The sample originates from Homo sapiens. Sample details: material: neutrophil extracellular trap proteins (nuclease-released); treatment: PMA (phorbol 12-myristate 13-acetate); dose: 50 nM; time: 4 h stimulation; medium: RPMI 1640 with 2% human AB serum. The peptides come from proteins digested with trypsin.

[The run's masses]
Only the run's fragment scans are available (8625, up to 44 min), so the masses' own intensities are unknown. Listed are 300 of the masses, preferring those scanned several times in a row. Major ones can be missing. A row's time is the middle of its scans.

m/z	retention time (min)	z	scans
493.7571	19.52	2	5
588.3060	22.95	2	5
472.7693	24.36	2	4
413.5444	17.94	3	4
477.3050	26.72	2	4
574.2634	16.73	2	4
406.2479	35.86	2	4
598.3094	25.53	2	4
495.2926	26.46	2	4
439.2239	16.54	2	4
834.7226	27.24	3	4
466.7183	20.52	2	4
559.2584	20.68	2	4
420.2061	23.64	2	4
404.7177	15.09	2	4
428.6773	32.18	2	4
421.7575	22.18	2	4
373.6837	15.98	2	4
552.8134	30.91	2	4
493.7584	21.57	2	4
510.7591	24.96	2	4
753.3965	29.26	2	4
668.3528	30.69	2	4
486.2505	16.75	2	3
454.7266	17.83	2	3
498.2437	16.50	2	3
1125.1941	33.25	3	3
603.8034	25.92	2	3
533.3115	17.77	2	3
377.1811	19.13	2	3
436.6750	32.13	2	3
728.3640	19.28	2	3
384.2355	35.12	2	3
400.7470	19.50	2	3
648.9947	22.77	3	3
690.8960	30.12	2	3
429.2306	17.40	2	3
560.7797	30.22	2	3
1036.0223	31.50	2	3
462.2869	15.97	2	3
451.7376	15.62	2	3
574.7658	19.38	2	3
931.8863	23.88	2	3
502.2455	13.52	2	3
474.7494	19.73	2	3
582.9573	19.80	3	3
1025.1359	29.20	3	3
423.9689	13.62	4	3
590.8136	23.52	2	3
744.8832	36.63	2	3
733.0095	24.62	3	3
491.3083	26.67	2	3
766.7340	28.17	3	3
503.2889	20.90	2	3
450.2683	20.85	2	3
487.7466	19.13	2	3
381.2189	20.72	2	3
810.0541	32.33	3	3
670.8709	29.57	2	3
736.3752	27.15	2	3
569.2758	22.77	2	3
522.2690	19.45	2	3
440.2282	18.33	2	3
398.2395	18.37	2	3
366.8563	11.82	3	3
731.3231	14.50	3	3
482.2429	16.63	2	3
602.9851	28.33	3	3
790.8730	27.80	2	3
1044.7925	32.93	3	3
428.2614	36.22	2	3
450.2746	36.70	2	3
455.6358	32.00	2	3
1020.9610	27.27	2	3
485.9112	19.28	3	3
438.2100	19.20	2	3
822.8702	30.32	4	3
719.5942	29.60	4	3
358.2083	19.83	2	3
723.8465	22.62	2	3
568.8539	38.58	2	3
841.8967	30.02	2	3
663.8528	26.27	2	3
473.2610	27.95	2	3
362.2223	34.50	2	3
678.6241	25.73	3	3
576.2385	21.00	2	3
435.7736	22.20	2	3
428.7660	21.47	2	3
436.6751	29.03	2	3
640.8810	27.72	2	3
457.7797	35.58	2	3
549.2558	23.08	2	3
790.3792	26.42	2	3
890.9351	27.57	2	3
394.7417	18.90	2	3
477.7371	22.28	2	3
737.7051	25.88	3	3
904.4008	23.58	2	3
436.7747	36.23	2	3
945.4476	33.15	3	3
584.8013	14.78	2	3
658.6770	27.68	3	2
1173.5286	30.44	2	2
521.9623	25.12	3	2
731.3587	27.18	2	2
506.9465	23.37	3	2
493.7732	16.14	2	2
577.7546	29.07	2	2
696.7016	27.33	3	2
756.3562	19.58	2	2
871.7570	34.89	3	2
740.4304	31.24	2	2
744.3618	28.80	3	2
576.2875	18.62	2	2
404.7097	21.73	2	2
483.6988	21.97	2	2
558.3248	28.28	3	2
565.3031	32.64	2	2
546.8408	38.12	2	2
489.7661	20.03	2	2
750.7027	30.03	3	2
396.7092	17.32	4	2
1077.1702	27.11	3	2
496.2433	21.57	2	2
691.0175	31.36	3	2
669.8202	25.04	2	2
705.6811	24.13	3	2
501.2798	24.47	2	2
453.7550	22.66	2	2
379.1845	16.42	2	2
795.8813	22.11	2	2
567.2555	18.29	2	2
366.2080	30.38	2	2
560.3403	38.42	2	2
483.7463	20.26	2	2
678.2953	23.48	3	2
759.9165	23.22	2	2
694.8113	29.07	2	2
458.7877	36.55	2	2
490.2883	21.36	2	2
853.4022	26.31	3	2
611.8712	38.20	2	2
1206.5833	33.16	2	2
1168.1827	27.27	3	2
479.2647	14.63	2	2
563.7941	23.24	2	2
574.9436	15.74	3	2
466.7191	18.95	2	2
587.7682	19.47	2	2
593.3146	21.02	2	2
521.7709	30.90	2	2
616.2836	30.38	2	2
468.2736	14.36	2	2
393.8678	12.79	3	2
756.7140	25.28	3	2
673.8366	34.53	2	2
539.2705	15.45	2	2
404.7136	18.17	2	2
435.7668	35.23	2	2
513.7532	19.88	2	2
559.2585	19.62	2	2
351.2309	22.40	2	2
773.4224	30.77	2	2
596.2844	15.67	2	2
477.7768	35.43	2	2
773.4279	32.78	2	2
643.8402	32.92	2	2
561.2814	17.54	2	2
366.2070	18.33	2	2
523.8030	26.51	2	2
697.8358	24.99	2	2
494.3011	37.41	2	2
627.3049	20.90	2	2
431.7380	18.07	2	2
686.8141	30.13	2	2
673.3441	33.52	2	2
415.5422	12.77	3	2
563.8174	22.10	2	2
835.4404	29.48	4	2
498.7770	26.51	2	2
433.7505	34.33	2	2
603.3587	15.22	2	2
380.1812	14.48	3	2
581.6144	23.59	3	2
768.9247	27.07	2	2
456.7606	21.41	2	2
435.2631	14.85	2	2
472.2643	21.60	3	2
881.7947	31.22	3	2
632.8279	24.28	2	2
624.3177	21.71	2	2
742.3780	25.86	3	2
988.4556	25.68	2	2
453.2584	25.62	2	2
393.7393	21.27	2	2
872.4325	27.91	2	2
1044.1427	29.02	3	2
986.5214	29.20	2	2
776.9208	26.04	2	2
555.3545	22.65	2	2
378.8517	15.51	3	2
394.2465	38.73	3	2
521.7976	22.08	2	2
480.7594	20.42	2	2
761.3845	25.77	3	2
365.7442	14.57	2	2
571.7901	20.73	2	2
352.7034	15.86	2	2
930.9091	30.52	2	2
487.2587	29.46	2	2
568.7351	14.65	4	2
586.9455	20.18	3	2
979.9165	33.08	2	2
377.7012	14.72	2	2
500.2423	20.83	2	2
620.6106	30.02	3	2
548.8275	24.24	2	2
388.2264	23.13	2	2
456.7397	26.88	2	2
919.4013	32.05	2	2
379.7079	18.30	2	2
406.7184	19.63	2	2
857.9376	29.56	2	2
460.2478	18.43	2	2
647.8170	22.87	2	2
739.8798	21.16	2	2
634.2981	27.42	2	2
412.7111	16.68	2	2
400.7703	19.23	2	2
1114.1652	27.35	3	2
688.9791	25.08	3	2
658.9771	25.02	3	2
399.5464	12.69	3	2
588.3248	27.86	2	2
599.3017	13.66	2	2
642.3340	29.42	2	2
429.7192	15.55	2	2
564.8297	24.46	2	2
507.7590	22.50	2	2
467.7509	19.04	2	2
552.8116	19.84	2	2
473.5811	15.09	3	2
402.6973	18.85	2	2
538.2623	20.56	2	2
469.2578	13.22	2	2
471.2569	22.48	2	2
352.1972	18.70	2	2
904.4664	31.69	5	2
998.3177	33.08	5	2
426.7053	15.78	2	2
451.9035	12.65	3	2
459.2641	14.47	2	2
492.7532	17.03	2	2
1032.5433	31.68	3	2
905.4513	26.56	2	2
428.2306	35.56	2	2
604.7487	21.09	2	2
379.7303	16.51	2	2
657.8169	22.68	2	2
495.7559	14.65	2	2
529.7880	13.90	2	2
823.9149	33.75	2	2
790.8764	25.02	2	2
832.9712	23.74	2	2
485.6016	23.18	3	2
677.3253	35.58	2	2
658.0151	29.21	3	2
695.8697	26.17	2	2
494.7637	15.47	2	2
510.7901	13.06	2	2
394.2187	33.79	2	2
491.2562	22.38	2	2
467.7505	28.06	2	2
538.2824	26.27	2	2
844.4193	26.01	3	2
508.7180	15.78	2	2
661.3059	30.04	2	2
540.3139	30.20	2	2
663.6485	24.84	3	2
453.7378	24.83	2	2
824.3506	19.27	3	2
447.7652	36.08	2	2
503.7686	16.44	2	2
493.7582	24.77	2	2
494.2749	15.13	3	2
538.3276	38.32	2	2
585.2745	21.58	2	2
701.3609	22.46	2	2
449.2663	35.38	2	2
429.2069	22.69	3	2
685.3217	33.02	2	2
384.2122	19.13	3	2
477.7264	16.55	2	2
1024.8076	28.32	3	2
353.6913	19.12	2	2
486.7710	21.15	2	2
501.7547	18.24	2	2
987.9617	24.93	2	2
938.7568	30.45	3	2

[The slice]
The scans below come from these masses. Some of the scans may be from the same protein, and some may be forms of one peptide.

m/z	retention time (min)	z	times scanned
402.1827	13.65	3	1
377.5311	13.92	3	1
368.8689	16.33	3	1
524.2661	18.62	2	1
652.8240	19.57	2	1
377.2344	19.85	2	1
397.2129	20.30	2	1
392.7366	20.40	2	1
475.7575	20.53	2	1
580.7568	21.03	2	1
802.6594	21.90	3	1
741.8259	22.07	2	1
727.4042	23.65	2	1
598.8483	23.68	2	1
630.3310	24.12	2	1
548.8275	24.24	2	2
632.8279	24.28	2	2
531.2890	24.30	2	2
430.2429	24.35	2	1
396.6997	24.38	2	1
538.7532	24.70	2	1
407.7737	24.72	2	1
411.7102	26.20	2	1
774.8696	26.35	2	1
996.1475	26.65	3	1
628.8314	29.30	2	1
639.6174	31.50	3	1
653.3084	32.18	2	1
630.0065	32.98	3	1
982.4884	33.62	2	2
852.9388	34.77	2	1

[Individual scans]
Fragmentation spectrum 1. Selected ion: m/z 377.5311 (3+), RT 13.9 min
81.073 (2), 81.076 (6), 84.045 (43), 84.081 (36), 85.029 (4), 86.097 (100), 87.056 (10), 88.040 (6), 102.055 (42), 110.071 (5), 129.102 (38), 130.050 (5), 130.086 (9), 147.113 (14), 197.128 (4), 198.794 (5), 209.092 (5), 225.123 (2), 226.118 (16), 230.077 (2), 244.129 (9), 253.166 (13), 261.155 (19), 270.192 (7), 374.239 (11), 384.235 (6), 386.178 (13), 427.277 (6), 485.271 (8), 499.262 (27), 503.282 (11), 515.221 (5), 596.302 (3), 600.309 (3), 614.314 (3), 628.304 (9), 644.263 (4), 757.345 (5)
Candidate sequences: {"IRNDEELNK": "99%"}
From: Histone H2AX (H2AX, P16104) (or a close relative)
Ions assigned: imm. E-H2O at 84.045 | imm. K-NH3 at 84.081 | imm. L/I at 86.097 | imm. N at 87.056 | imm. D at 88.040 | imm. E at 102.055 | y1-H2O at 129.102 | y1-NH3 at 130.086 | y1 at 147.113 | int. ND at 230.077 | y2-NH3 at 244.129 | b2-NH3 at 253.166 | y2 at 261.155 | b2 at 270.192 | y3 at 374.239 | b3 at 384.235 | int. RND at 386.178 | y4-H2O at 485.271 | b4 at 499.262 | y4 at 503.282 | int. RNDE at 515.221 | a5 at 600.309 | y5-H2O at 614.314 | b5 at 628.304 | b6 at 757.345

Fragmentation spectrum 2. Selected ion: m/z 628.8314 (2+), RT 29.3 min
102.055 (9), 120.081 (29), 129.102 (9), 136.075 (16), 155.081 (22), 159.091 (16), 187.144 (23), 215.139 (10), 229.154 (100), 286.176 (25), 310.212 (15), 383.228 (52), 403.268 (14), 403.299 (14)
Candidate sequences: {"LTLVC[+57.0215]ESAPGPI": "90%"}
From: Rho GDP-dissociation inhibitor 2 (ARHGDIB, P52566)
Ions assigned: imm. E at 102.055 | int. PG at 155.081 | a2 at 187.144 | b2 at 215.139 | y2 at 229.154 | y3 at 286.176 | b3-H2O at 310.212 | y4 at 383.228

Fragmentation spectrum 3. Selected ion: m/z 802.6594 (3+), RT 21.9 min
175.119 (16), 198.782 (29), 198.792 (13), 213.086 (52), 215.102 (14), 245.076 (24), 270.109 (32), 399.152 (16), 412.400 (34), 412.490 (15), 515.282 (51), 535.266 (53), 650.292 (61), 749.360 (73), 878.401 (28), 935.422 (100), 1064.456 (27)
Candidate sequences: {"VDEEDGGDGQAGPDEGEVDSC[+57.0215]LR": "90%"}
From: Actin-related protein 2/3 complex subunit 5 (ARPC5, O15511)
Ions assigned: y1 at 175.119 | int. PD at 213.086 | b2 at 215.102 | int. DE at 245.076 | int. GPD at 270.109 | int. GPDE at 399.152 | y4 at 535.266 | y5 at 650.292 | y6 at 749.360 | y7 at 878.401 | y8 at 935.422 | y9 at 1064.456

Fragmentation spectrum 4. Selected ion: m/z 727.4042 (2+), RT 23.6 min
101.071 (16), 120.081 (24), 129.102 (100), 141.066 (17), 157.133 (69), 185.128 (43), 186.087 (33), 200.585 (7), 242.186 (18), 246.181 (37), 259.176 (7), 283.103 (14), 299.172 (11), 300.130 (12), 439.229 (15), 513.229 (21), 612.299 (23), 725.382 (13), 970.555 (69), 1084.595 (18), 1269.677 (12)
Candidate sequences: {"ALGQNPTNAEVLKV": "90%"}
From: Myosin light polypeptide 6 (MYL6, P60660) (or a close relative)
Ions assigned: imm. Q at 101.071 | a2 at 157.133 | b2 at 185.128 | int. GQ at 186.087 | int. LK at 242.186 | y2 at 246.181 | int. LGQ at 299.172 | int. GQN at 300.130 | int. PTNAE at 513.229 | int. PTNAEV at 612.299 | y9 at 970.555 | y10 at 1084.595 | y12 at 1269.677

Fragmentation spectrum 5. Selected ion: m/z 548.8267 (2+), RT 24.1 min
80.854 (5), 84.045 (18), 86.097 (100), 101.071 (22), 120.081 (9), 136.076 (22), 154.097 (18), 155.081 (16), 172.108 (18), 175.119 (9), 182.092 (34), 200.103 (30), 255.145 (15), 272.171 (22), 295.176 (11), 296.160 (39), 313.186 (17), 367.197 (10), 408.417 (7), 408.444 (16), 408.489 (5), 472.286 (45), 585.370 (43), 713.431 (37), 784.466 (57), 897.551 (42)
Candidate sequences: {"QALAQISLPR": "99%"}
From: Myeloperoxidase (MPO, P05164)
Ions assigned: imm. Q-NH3 at 84.045 | imm. L/I at 86.097 | a1 at 101.071 | a2 at 172.108 | y1 at 175.119 | b2-H2O at 182.092 | b2 at 200.103 | y2-NH3 at 255.145 | y2 at 272.171 | b3-H2O at 295.176 | b3-NH3 at 296.160 | b3 at 313.186 | b4-NH3 at 367.197 | y4 at 472.286 | y5 at 585.370 | y6 at 713.431 | y7 at 784.466 | y8 at 897.551

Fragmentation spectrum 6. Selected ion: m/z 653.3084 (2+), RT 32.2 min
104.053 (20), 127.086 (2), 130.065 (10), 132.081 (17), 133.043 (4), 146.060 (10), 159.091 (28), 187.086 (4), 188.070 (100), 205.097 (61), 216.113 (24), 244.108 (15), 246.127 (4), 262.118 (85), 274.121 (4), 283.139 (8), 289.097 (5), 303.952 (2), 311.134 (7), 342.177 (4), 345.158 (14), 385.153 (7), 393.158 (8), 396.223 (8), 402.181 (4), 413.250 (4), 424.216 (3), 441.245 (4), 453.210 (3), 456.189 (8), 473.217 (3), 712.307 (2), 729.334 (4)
Candidate sequences: {"LGNGVQC[+57.0215]LAMGW": "99%"}
From: Neutrophil elastase (ELANE, P08246)
Ions assigned: imm. M at 104.053 | imm. C(cam) at 133.043 | imm. W at 159.091 | y1-H2O at 187.086 | y1 at 205.097 | y2-H2O at 244.108 | int. C[+57.0215]L-CO at 246.127 | y2 at 262.118 | int. C[+57.0215]L at 274.121 | int. QC[+57.0215] at 289.097 | b4 at 342.177 | int. C[+57.0215]LA at 345.158 | y3 at 393.158 | int. QC[+57.0215]L at 402.181 | a5 at 413.250 | b5-NH3 at 424.216 | b5 at 441.245 | int. QC[+57.0215]LA at 473.217 | b7-NH3 at 712.307 | b7 at 729.334

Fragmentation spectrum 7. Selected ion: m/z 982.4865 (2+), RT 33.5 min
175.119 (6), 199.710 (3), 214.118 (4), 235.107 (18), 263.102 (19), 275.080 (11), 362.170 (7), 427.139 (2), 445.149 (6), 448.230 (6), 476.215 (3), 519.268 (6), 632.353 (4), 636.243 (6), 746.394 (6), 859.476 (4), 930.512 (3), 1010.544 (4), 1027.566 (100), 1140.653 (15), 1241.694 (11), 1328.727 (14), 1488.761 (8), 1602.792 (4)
Candidate sequences: {"DFVNC[+57.0215]STLPALNLASWR": "99%"}
From: Myeloperoxidase (MPO, P05164)
Ions assigned: y1 at 175.119 | int. VN at 214.118 | a2 at 235.107 | b2 at 263.102 | int. NC[+57.0215] at 275.080 | b3 at 362.170 | y3 at 448.230 | b4 at 476.215 | y4 at 519.268 | y5 at 632.353 | b5 at 636.243 | y6 at 746.394 | y7 at 859.476 | y8 at 930.512 | y9-NH3 at 1010.544 | y9 at 1027.566 | y10 at 1140.653 | y11 at 1241.694 | y12 at 1328.727 | y13 at 1488.761 | y14 at 1602.792

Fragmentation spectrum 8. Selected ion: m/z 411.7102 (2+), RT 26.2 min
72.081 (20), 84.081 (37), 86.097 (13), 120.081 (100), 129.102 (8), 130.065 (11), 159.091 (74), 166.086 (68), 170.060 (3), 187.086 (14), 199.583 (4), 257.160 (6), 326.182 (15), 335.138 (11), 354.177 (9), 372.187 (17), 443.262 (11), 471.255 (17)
Candidate sequences: {"KGADVWF": "98%"}
From: Protein S100-A8 (S100A8, P05109)
Ions assigned: imm. V at 72.081 | imm. K-NH3 at 84.081 | imm. F at 120.081 | imm. W at 159.091 | y1 at 166.086 | b3 at 257.160 | b4-H2O at 354.177 | b4 at 372.187 | a5 at 443.262 | b5 at 471.255

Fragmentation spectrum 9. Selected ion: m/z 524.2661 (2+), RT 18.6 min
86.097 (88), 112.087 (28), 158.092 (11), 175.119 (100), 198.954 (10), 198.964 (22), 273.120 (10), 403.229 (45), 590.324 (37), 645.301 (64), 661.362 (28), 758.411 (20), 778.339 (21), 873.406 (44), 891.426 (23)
Candidate sequences: {"RLMEDLDR": "99%"}
From: Protein S100-A6 (S100A6, P06703)
Ions assigned: imm. L/I at 86.097 | imm. R-NH3 at 112.087 | y1-NH3 at 158.092 | y1 at 175.119 | y2-NH3 at 273.120 | y3 at 403.229 | b5 at 645.301 | y6 at 778.339 | b7 at 873.406 | y7 at 891.426

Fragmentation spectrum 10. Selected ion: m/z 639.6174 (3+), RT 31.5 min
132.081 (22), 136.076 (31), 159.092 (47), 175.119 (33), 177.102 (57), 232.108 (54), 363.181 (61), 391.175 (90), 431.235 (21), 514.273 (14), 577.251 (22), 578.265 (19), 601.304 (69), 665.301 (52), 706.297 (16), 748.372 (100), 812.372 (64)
Candidate sequences: {"[+57.0215]-FWWENEGVFSM[+15.9949]QQR": "75%"}
From: Myeloperoxidase (MPO, P05164), if the peptide is right
Ions assigned: imm. W at 159.092 | y1 at 175.119 | a1 at 177.102 | a2 at 363.181 | b2 at 391.175 | y3 at 431.235 | y4-CH4SO at 514.273 | b3 at 577.251 | y4 at 578.265 | y5-CH4SO at 601.304 | y5 at 665.301 | b4 at 706.297 | y6-CH4SO at 748.372 | y6 at 812.372

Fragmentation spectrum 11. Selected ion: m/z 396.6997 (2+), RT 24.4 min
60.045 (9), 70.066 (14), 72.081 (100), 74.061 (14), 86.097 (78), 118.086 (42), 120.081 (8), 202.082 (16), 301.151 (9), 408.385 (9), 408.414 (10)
Candidate sequences: {"SNVC[+57.0215]TLV": "90%"}
From: Neutrophil elastase (ELANE, P08246)
Ions assigned: a1 at 60.045 | imm. V at 72.081 | imm. T at 74.061 | imm. L/I at 86.097 | y1 at 118.086 | b2 at 202.082 | b3 at 301.151

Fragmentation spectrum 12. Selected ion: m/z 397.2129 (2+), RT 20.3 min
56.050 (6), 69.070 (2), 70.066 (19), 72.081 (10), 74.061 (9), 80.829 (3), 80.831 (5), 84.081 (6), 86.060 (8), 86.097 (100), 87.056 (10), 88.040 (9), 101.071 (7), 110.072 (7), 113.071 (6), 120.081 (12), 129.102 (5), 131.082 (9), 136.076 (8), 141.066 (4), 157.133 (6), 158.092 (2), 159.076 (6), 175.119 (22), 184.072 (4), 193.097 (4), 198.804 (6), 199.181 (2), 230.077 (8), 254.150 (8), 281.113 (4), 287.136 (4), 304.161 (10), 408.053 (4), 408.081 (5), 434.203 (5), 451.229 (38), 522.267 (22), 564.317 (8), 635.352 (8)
Candidate sequences: {"GTLAFER": "99%"}
From: Arachidonate 5-lipoxygenase-activating protein (ALOX5AP, P20292)
Ions assigned: imm. T at 74.061 | imm. L/I at 86.097 | imm. F at 120.081 | a2 at 131.082 | b2-H2O at 141.066 | y1-NH3 at 158.092 | b2 at 159.076 | y1 at 175.119 | b3-H2O at 254.150 | y2-NH3 at 287.136 | y2 at 304.161 | y3-NH3 at 434.203 | y3 at 451.229 | y4 at 522.267 | y5 at 635.352

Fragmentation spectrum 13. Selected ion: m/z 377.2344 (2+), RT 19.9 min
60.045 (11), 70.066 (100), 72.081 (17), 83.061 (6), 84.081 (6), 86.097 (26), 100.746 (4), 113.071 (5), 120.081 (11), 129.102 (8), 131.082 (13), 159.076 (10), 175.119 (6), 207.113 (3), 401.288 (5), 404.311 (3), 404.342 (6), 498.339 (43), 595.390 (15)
Candidate sequences: {"ASPPLLR": "95%"}
From: Synaptic vesicle membrane protein VAT-1 homolog (VAT1, Q99536)
Ions assigned: imm. S at 60.045 | imm. P at 70.066 | imm. L/I at 86.097 | a2 at 131.082 | b2 at 159.076 | y1 at 175.119 | y3 at 401.288 | y4 at 498.339 | y5 at 595.390

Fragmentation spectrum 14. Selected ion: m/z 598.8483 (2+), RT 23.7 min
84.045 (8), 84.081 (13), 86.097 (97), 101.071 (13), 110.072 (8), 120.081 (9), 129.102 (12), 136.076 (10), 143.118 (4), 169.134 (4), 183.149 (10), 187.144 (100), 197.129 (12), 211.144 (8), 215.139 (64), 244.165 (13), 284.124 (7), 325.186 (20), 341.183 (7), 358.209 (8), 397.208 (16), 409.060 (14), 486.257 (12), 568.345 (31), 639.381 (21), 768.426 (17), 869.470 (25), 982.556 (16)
Candidate sequences: {"TLLTEAPLNPK": "99%"}
From: Actin, alpha cardiac muscle 1 (ACTC1, P68032) (or a close relative)
Ions assigned: imm. E-H2O at 84.045 | imm. K-NH3 at 84.081 | imm. L/I at 86.097 | y1-H2O at 129.102 | int. PL-CO at 183.149 | a2 at 187.144 | b2-H2O at 197.129 | int. PL at 211.144 | b2 at 215.139 | y2 at 244.165 | int. PLN at 325.186 | y3-NH3 at 341.183 | y3 at 358.209 | y5 at 568.345 | y6 at 639.381 | y7 at 768.426 | y8 at 869.470 | y9 at 982.556

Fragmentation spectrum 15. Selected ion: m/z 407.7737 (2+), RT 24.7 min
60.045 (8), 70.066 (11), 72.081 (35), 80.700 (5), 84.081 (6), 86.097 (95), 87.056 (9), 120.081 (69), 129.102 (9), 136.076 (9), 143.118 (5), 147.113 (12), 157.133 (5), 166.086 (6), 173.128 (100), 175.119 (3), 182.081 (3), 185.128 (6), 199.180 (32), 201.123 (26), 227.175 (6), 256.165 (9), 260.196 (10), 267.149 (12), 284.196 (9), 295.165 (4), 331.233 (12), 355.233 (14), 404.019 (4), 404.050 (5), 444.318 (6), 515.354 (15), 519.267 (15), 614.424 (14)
Candidate sequences: {"SLVAIALK": "99%"}
From: Protein S100-A12 (S100A12, P80511)
Ions assigned: a1 at 60.045 | imm. V at 72.081 | imm. K-NH3 at 84.081 | imm. L/I at 86.097 | y1-H2O at 129.102 | y1 at 147.113 | int. AI-CO at 157.133 | a2 at 173.128 | int. AI at 185.128 | b2 at 201.123 | int. AIA at 256.165 | y2 at 260.196 | int. LVA at 284.196 | y3 at 331.233 | int. VAIA at 355.233 | y4 at 444.318 | y5 at 515.354 | y6 at 614.424

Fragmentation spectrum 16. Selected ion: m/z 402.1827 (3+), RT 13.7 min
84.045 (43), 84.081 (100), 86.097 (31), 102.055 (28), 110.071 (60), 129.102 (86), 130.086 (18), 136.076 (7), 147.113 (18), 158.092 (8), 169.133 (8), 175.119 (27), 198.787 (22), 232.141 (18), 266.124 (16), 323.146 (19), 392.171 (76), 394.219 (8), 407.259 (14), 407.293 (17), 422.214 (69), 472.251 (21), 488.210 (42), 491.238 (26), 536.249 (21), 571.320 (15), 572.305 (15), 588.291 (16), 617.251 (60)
Candidate sequences: {"TRDDEPVC[+57.0215]GR": "99%"}
From: Adipocyte plasma membrane-associated protein (APMAP, Q9HDC9)
Ions assigned: imm. E-H2O at 84.045 | imm. E at 102.055 | y1-NH3 at 158.092 | y1 at 175.119 | y2 at 232.141 | y3 at 392.171 | b4 at 488.210 | y4 at 491.238 | y5 at 588.291 | b5 at 617.251

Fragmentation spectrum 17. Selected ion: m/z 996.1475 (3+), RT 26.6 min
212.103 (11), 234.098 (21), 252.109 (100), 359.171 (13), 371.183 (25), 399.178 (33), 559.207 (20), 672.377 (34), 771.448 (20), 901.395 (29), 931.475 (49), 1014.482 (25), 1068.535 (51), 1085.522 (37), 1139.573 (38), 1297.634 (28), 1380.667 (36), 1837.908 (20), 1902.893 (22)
Candidate sequences: {"GGHFC[+57.0215]GATLIAPNFVM[+15.9949]SAAHC[+57.0215]VANVNVR": "90%"}
From: Neutrophil elastase (ELANE, P08246)
Ions assigned: int. PN at 212.103 | b3-H2O at 234.098 | b3 at 252.109 | int. PNF at 359.171 | a4 at 371.183 | b4 at 399.178 | b5 at 559.207 | y6 at 672.377 | y7 at 771.448 | b9 at 901.395 | y8 at 931.475 | b10 at 1014.482 | y9 at 1068.535 | b11 at 1085.522 | y10 at 1139.573 | y12 at 1297.634 | y17-CH4SO at 1837.908

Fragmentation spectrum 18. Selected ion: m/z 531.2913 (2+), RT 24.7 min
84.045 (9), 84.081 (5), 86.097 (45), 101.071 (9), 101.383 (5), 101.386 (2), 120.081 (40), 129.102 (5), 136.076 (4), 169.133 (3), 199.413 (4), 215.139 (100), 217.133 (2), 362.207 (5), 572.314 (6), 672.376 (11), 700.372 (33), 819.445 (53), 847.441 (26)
Candidate sequences: {"SSRAGLQFPV": "75%"}
From: Histone H2AX (H2AX, P16104) (or a close relative), if the peptide is right
Ions assigned: imm. Q-NH3 at 84.045 | imm. L/I at 86.097 | imm. Q at 101.071 | imm. F at 120.081 | y2 at 215.139 | y3 at 362.207 | b6 at 572.314 | a7 at 672.376 | b7 at 700.372 | a8 at 819.445 | b8 at 847.441

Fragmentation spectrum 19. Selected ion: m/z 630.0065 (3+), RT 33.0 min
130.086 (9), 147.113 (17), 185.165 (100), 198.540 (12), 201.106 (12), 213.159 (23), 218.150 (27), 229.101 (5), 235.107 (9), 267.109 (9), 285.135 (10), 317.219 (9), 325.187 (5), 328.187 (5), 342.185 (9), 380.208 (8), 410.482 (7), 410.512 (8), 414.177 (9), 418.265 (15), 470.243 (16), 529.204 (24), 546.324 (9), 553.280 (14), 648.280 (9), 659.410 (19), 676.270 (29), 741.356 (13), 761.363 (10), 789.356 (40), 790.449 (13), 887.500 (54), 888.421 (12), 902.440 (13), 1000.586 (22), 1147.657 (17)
Candidate sequences: {"VLDFEHFLPMLQTVAK": "99%"}
From: Myosin light polypeptide 6 (MYL6, P60660)
Ions assigned: y1-NH3 at 130.086 | y1 at 147.113 | a2 at 185.165 | int. PM-CO at 201.106 | b2 at 213.159 | y2 at 218.150 | int. PM at 229.101 | int. EH at 267.109 | int. HF at 285.135 | y3 at 317.219 | b3 at 328.187 | int. LPM at 342.185 | int. FEH at 414.177 | y4 at 418.265 | int. PMLQ at 470.243 | int. DFEH at 529.204 | y5 at 546.324 | y6 at 659.410 | b6 at 741.356 | y7 at 790.449 | y8 at 887.500 | b7 at 888.421 | y9 at 1000.586 | y10 at 1147.657

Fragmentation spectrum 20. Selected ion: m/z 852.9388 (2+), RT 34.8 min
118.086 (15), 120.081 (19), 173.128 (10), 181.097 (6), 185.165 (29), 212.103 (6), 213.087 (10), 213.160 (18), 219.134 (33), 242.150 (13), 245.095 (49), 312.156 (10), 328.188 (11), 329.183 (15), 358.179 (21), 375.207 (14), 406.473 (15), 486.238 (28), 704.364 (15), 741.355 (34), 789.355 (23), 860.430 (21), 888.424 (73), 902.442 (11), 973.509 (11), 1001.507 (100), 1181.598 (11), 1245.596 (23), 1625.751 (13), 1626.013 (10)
Compared with scan 19, the neutral mass is about 183.13 Da lighter. Shared peaks include scan 19's b2, b3, b6 and b7. Moved by the same mass: that scan's y8 to 704.364 (y6 here).
Candidate sequences: {"VLDFEHFLPM[+15.9949]LQTV": "90%", "VLDFEHFLP[+15.9949]MLQTV": "5%"}
From: Myosin light polypeptide 6 (MYL6, P60660)
Ions assigned for the first candidate: y1 at 118.086 | imm. F at 120.081 | a2 at 185.165 | b2 at 213.160 | y2 at 219.134 | int. LQ at 242.150 | int. PM[+15.9949] at 245.095 | b3 at 328.188 | y3-H2O at 329.183 | int. LPM[+15.9949] at 358.179 | int. PM[+15.9949]LQ at 486.238 | y6 at 704.364 | b6 at 741.355 | a7 at 860.430 | b7 at 888.424 | a8 at 973.509 | b8 at 1001.507 | b10-CH4SO at 1181.598 | b10 at 1245.596

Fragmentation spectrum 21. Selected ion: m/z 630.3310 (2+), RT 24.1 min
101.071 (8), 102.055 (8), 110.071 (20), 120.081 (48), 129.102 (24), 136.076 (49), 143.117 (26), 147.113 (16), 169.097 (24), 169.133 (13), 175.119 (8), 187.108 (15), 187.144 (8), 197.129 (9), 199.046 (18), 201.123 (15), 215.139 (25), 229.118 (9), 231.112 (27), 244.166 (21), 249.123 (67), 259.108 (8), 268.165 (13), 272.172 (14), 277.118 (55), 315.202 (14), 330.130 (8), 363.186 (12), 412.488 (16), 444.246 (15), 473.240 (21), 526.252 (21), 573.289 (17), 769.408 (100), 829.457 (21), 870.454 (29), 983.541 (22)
Candidate sequences: {"EFLTPVEEAPK": "99%"}
From: Rho GDP-dissociation inhibitor 2 (ARHGDIB, P52566) (or a close relative)
Ions assigned: a1 at 102.055 | imm. F at 120.081 | y1-H2O at 129.102 | y1 at 147.113 | int. AP at 169.097 | int. PV-CO at 169.133 | int. LT-CO at 187.144 | int. PV at 197.129 | int. VE-CO at 201.123 | int. LT at 215.139 | int. VE at 229.118 | y2 at 244.166 | a2 at 249.123 | b2-H2O at 259.108 | b2 at 277.118 | y3 at 315.202 | int. EEA at 330.130 | y4 at 444.246 | b4-H2O at 473.240 | int. PVEEA at 526.252 | y5 at 573.289 | y7 at 769.408 | y8 at 870.454 | y9 at 983.541

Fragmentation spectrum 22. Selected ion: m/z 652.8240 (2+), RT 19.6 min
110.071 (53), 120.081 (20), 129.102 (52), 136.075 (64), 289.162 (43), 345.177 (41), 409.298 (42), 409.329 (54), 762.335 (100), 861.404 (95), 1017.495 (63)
Candidate sequences: {"SSIGVVGTAEDNR": "90%"}
From: D-dopachrome decarboxylase (DDT, P30046) (or a close relative)
Ions assigned: y2 at 289.162 | b4 at 345.177 | y7 at 762.335 | y8 at 861.404 | y10 at 1017.495

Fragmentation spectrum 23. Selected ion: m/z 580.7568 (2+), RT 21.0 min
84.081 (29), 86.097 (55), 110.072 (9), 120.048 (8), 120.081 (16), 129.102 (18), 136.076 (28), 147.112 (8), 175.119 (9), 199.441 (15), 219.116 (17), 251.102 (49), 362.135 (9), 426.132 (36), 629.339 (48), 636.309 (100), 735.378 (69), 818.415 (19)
Candidate sequences: {"DYM[+15.9949]VGSYGPR": "60%"}
From: Rho GDP-dissociation inhibitor 1 (ARHGDIA, P52565), if the peptide is right
Ions assigned: imm. Y at 136.076 | y1 at 175.119 | a2 at 251.102 | b3-CH4SO at 362.135 | b3 at 426.132 | y6 at 636.309 | y7 at 735.378 | y8-CH4SO at 818.415

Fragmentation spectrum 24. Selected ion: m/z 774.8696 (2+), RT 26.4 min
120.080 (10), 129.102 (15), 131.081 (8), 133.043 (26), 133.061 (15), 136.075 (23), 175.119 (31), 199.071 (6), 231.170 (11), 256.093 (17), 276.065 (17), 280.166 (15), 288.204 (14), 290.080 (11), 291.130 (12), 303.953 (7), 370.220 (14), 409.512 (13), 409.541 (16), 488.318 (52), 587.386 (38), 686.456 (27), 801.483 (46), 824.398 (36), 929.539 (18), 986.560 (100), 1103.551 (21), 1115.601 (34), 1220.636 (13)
Candidate sequences: {"ASDC[+57.0215]EGQDVVSLLR": "99%"}
From: Hexokinase-3 (HK3, P52790)
Ions assigned: a2 at 131.081 | imm. C(cam) at 133.043 | y1 at 175.119 | b3-H2O at 256.093 | int. DC[+57.0215] at 276.065 | y2 at 288.204 | int. C[+57.0215]E at 290.080 | y4 at 488.318 | y5 at 587.386 | y6 at 686.456 | y7 at 801.483 | y8 at 929.539 | y9 at 986.560 | y10 at 1115.601

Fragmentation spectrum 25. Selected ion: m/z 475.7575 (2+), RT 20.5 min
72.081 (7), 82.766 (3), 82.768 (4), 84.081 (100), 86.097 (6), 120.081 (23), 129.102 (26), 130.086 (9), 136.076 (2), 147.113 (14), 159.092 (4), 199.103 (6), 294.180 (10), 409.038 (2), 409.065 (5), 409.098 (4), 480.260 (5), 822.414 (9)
Candidate sequences: {"KGADVWFK": "99%"}
From: Protein S100-A8 (S100A8, P05109)
Ions assigned: imm. V at 72.081 | imm. K-NH3 at 84.081 | imm. F at 120.081 | y1-H2O at 129.102 | y1-NH3 at 130.086 | y1 at 147.113 | imm. W at 159.092 | y2 at 294.180 | y3 at 480.260 | y7 at 822.414

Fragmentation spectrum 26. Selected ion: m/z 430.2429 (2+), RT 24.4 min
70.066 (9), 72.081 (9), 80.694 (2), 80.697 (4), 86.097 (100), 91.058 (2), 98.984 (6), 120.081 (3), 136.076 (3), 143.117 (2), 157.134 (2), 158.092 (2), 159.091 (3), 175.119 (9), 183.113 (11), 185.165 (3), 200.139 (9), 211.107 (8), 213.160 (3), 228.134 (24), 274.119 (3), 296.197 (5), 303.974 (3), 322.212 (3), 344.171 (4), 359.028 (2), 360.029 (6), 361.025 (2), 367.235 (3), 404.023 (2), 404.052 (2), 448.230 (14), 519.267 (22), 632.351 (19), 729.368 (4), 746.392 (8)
Against scan 7, the neutral mass is about 1104.49 Da lighter. Shared peaks include scan 7's y1, y3, y4, y5 and y6.
Candidate sequences: {"LNLASWR": "65%", "LNLSAWR": "30%"}
From: Myeloperoxidase (MPO, P05164), if the peptide is right
Ions assigned for the first candidate: imm. L/I at 86.097 | y1-NH3 at 158.092 | imm. W at 159.091 | y1 at 175.119 | a2 at 200.139 | b2-NH3 at 211.107 | b2 at 228.134 | int. SW at 274.119 | y2-NH3 at 344.171 | y3 at 448.230 | y4 at 519.267 | y5 at 632.351 | y6-NH3 at 729.368 | y6 at 746.392

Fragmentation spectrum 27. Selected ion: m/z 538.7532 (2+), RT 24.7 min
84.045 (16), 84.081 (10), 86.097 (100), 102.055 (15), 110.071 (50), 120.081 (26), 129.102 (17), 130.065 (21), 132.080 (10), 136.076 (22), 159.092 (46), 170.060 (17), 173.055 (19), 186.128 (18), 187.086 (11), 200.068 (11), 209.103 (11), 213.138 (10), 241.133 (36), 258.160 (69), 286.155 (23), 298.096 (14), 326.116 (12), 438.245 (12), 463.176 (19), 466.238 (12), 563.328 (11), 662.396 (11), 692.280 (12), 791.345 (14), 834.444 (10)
Candidate sequences: {"WVVSAAHC[+57.0215]F": "80%"}
From: Serine protease 57 (PRSS57, Q6UWY2) (or a close relative), if the peptide is right
Ions assigned: imm. H at 110.071 | imm. F at 120.081 | imm. W at 159.092 | a2 at 258.160 | b2 at 286.155 | y2 at 326.116 | y3 at 463.176 | y6 at 692.280 | y7 at 791.345

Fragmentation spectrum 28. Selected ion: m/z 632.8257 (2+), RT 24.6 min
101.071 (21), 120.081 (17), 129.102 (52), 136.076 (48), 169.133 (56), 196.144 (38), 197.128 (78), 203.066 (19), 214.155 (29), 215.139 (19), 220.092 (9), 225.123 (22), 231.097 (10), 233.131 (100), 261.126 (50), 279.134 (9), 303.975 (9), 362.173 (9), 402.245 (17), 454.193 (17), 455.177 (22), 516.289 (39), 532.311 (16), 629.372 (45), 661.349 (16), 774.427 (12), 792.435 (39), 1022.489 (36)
Candidate sequences: {"M[+15.9949]LTELEKALNS": "99%"}
From: Protein S100-A8 (S100A8, P05109)
Ions assigned: b2-CH4SO at 197.128 | y2-NH3 at 203.066 | y2 at 220.092 | a2 at 233.131 | b2 at 261.126 | b3 at 362.173 | y5 at 532.311 | y6 at 661.349 | y7 at 774.427

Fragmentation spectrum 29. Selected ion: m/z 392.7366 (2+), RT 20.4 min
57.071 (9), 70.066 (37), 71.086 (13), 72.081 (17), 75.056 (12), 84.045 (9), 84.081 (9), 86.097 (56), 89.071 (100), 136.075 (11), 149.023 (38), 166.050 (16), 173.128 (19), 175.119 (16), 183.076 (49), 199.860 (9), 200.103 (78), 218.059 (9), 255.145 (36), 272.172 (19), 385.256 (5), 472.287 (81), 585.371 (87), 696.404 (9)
Compared with scan 5, the neutral mass is about 312.18 Da lighter. Shared peaks include that scan's y1, y2, y4 and y5.
Candidate sequences: {"AQISLPR": "99%"}
From: Myeloperoxidase (MPO, P05164)
Ions assigned: imm. P at 70.066 | imm. Q-NH3 at 84.045 | imm. L/I at 86.097 | y1 at 175.119 | b2-NH3 at 183.076 | b2 at 200.103 | y2-NH3 at 255.145 | y2 at 272.172 | y3 at 385.256 | y4 at 472.287 | y5 at 585.371 | y6-NH3 at 696.404

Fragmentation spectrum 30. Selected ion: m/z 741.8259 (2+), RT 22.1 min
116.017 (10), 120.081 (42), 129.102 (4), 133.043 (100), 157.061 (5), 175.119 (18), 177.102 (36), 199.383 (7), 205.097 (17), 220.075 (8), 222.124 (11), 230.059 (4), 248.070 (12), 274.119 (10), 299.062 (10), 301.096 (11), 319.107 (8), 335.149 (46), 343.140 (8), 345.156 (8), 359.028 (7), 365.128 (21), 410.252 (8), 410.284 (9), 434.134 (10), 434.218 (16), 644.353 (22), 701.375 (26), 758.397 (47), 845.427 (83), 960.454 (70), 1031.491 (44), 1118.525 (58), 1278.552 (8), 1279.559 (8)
Candidate sequences: {"GFC[+57.0215]SADSGGPLVC[+57.0215]R": "99%"}
From: Serine protease 57 (PRSS57, Q6UWY2)
Ions assigned: imm. F at 120.081 | imm. C(cam) at 133.043 | y1 at 175.119 | a2 at 177.102 | b2 at 205.097 | int. C[+57.0215]S-CO at 220.075 | int. C[+57.0215]S-H2O at 230.059 | int. C[+57.0215]S at 248.070 | int. C[+57.0215]SA-H2O at 301.096 | int. C[+57.0215]SA at 319.107 | y2 at 335.149 | b3 at 365.128 | int. C[+57.0215]SAD at 434.134 | y3 at 434.218 | y5 at 644.353 | y6 at 701.375 | y7 at 758.397 | y8 at 845.427 | y9 at 960.454 | y10 at 1031.491 | y11 at 1118.525 | y12 at 1278.552 | y12 isotope at 1279.559

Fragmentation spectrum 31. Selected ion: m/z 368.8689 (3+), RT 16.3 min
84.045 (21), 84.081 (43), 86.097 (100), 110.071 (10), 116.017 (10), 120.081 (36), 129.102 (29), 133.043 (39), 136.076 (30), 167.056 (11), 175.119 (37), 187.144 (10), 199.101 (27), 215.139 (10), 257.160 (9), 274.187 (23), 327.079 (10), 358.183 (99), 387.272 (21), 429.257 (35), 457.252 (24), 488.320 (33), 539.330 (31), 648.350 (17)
Candidate sequences: {"RSNVC[+57.0215]TLVR": "99%"}
From: Neutrophil elastase (ELANE, P08246)
Ions assigned: imm. L/I at 86.097 | imm. C(cam) at 133.043 | y1 at 175.119 | int. TL-CO at 187.144 | int. TL at 215.139 | y2-NH3 at 257.160 | y2 at 274.187 | b3 at 358.183 | y3 at 387.272 | a4 at 429.257 | b4 at 457.252 | y4 at 488.320 | y5 at 648.350

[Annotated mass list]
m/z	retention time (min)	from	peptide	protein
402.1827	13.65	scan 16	TRDDEPVC[+57.0215]GR	APMAP
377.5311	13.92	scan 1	IRNDEELNK	H2AX (or a close relative)
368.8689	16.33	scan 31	RSNVC[+57.0215]TLVR	ELANE
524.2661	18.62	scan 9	RLMEDLDR	S100A6
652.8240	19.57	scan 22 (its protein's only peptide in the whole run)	SSIGVVGTAEDNR	DDT (or a close relative) (rests on one peptide)
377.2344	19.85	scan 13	ASPPLLR	VAT1
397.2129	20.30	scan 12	GTLAFER	ALOX5AP
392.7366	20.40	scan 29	AQISLPR	MPO
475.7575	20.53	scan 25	KGADVWFK	S100A8
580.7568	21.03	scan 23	DYM[+15.9949]VGSYGPR (uncertain)	ARHGDIA, if the peptide is right
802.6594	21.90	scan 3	VDEEDGGDGQAGPDEGEVDSC[+57.0215]LR	ARPC5
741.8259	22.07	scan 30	GFC[+57.0215]SADSGGPLVC[+57.0215]R	PRSS57
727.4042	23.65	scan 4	ALGQNPTNAEVLKV	MYL6 (or a close relative)
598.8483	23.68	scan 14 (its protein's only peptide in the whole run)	TLLTEAPLNPK	ACTC1 (or a close relative) (rests on one peptide)
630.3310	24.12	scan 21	EFLTPVEEAPK	ARHGDIB (or a close relative)
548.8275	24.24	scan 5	QALAQISLPR	MPO
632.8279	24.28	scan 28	M[+15.9949]LTELEKALNS	S100A8
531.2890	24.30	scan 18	SSRAGLQFPV (uncertain)	H2AX (or a close relative), if the peptide is right
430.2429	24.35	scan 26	LNLASWR (uncertain)	MPO, if the peptide is right
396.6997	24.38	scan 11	SNVC[+57.0215]TLV	ELANE
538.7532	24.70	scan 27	WVVSAAHC[+57.0215]F (uncertain)	PRSS57 (or a close relative), if the peptide is right
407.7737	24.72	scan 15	SLVAIALK	S100A12
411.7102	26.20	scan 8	KGADVWF	S100A8
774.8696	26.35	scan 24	ASDC[+57.0215]EGQDVVSLLR	HK3
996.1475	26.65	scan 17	GGHFC[+57.0215]GATLIAPNFVM[+15.9949]SAAHC[+57.0215]VANVNVR	ELANE
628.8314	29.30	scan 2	LTLVC[+57.0215]ESAPGPI	ARHGDIB
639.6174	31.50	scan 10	[+57.0215]-FWWENEGVFSM[+15.9949]QQR (uncertain)	MPO, if the peptide is right
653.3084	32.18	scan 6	LGNGVQC[+57.0215]LAMGW	ELANE
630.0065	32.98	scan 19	VLDFEHFLPMLQTVAK	MYL6
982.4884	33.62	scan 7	DFVNC[+57.0215]STLPALNLASWR	MPO
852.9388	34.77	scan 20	VLDFEHFLPM[+15.9949]LQTV (site uncertain)	MYL6

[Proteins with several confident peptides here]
- Scans 2 and 21: 2 peptides of Rho GDP-dissociation inhibitor 2 (ARHGDIB, P52566). These scans cover residues 72-83 and 154-164 of its 201 residues. 1 of the peptides could also come from a close relative.
- Scans 4, 19 and 20: 3 peptides of Myosin light polypeptide 6 (MYL6, P60660). These scans cover residues 38-51 and 64-79 of its 151 residues. 1 of the peptides could also come from a close relative.
- Scans 5, 7 and 29: 3 peptides of Myeloperoxidase (MPO, P05164). These scans cover residues 692-701 and 726-742 of its 745 residues. Scans 10 and 26 may belong here too.
- Scans 6, 11, 17 and 31: 4 peptides of Neutrophil elastase (ELANE, P08246). These scans cover residues 51-78, 145-156 and 183-191 of its 267 residues.
- Scans 8, 25 and 28: 3 peptides of Protein S100-A8 (S100A8, P05109). These scans cover residues 1-11 and 49-56 of its 93 residues.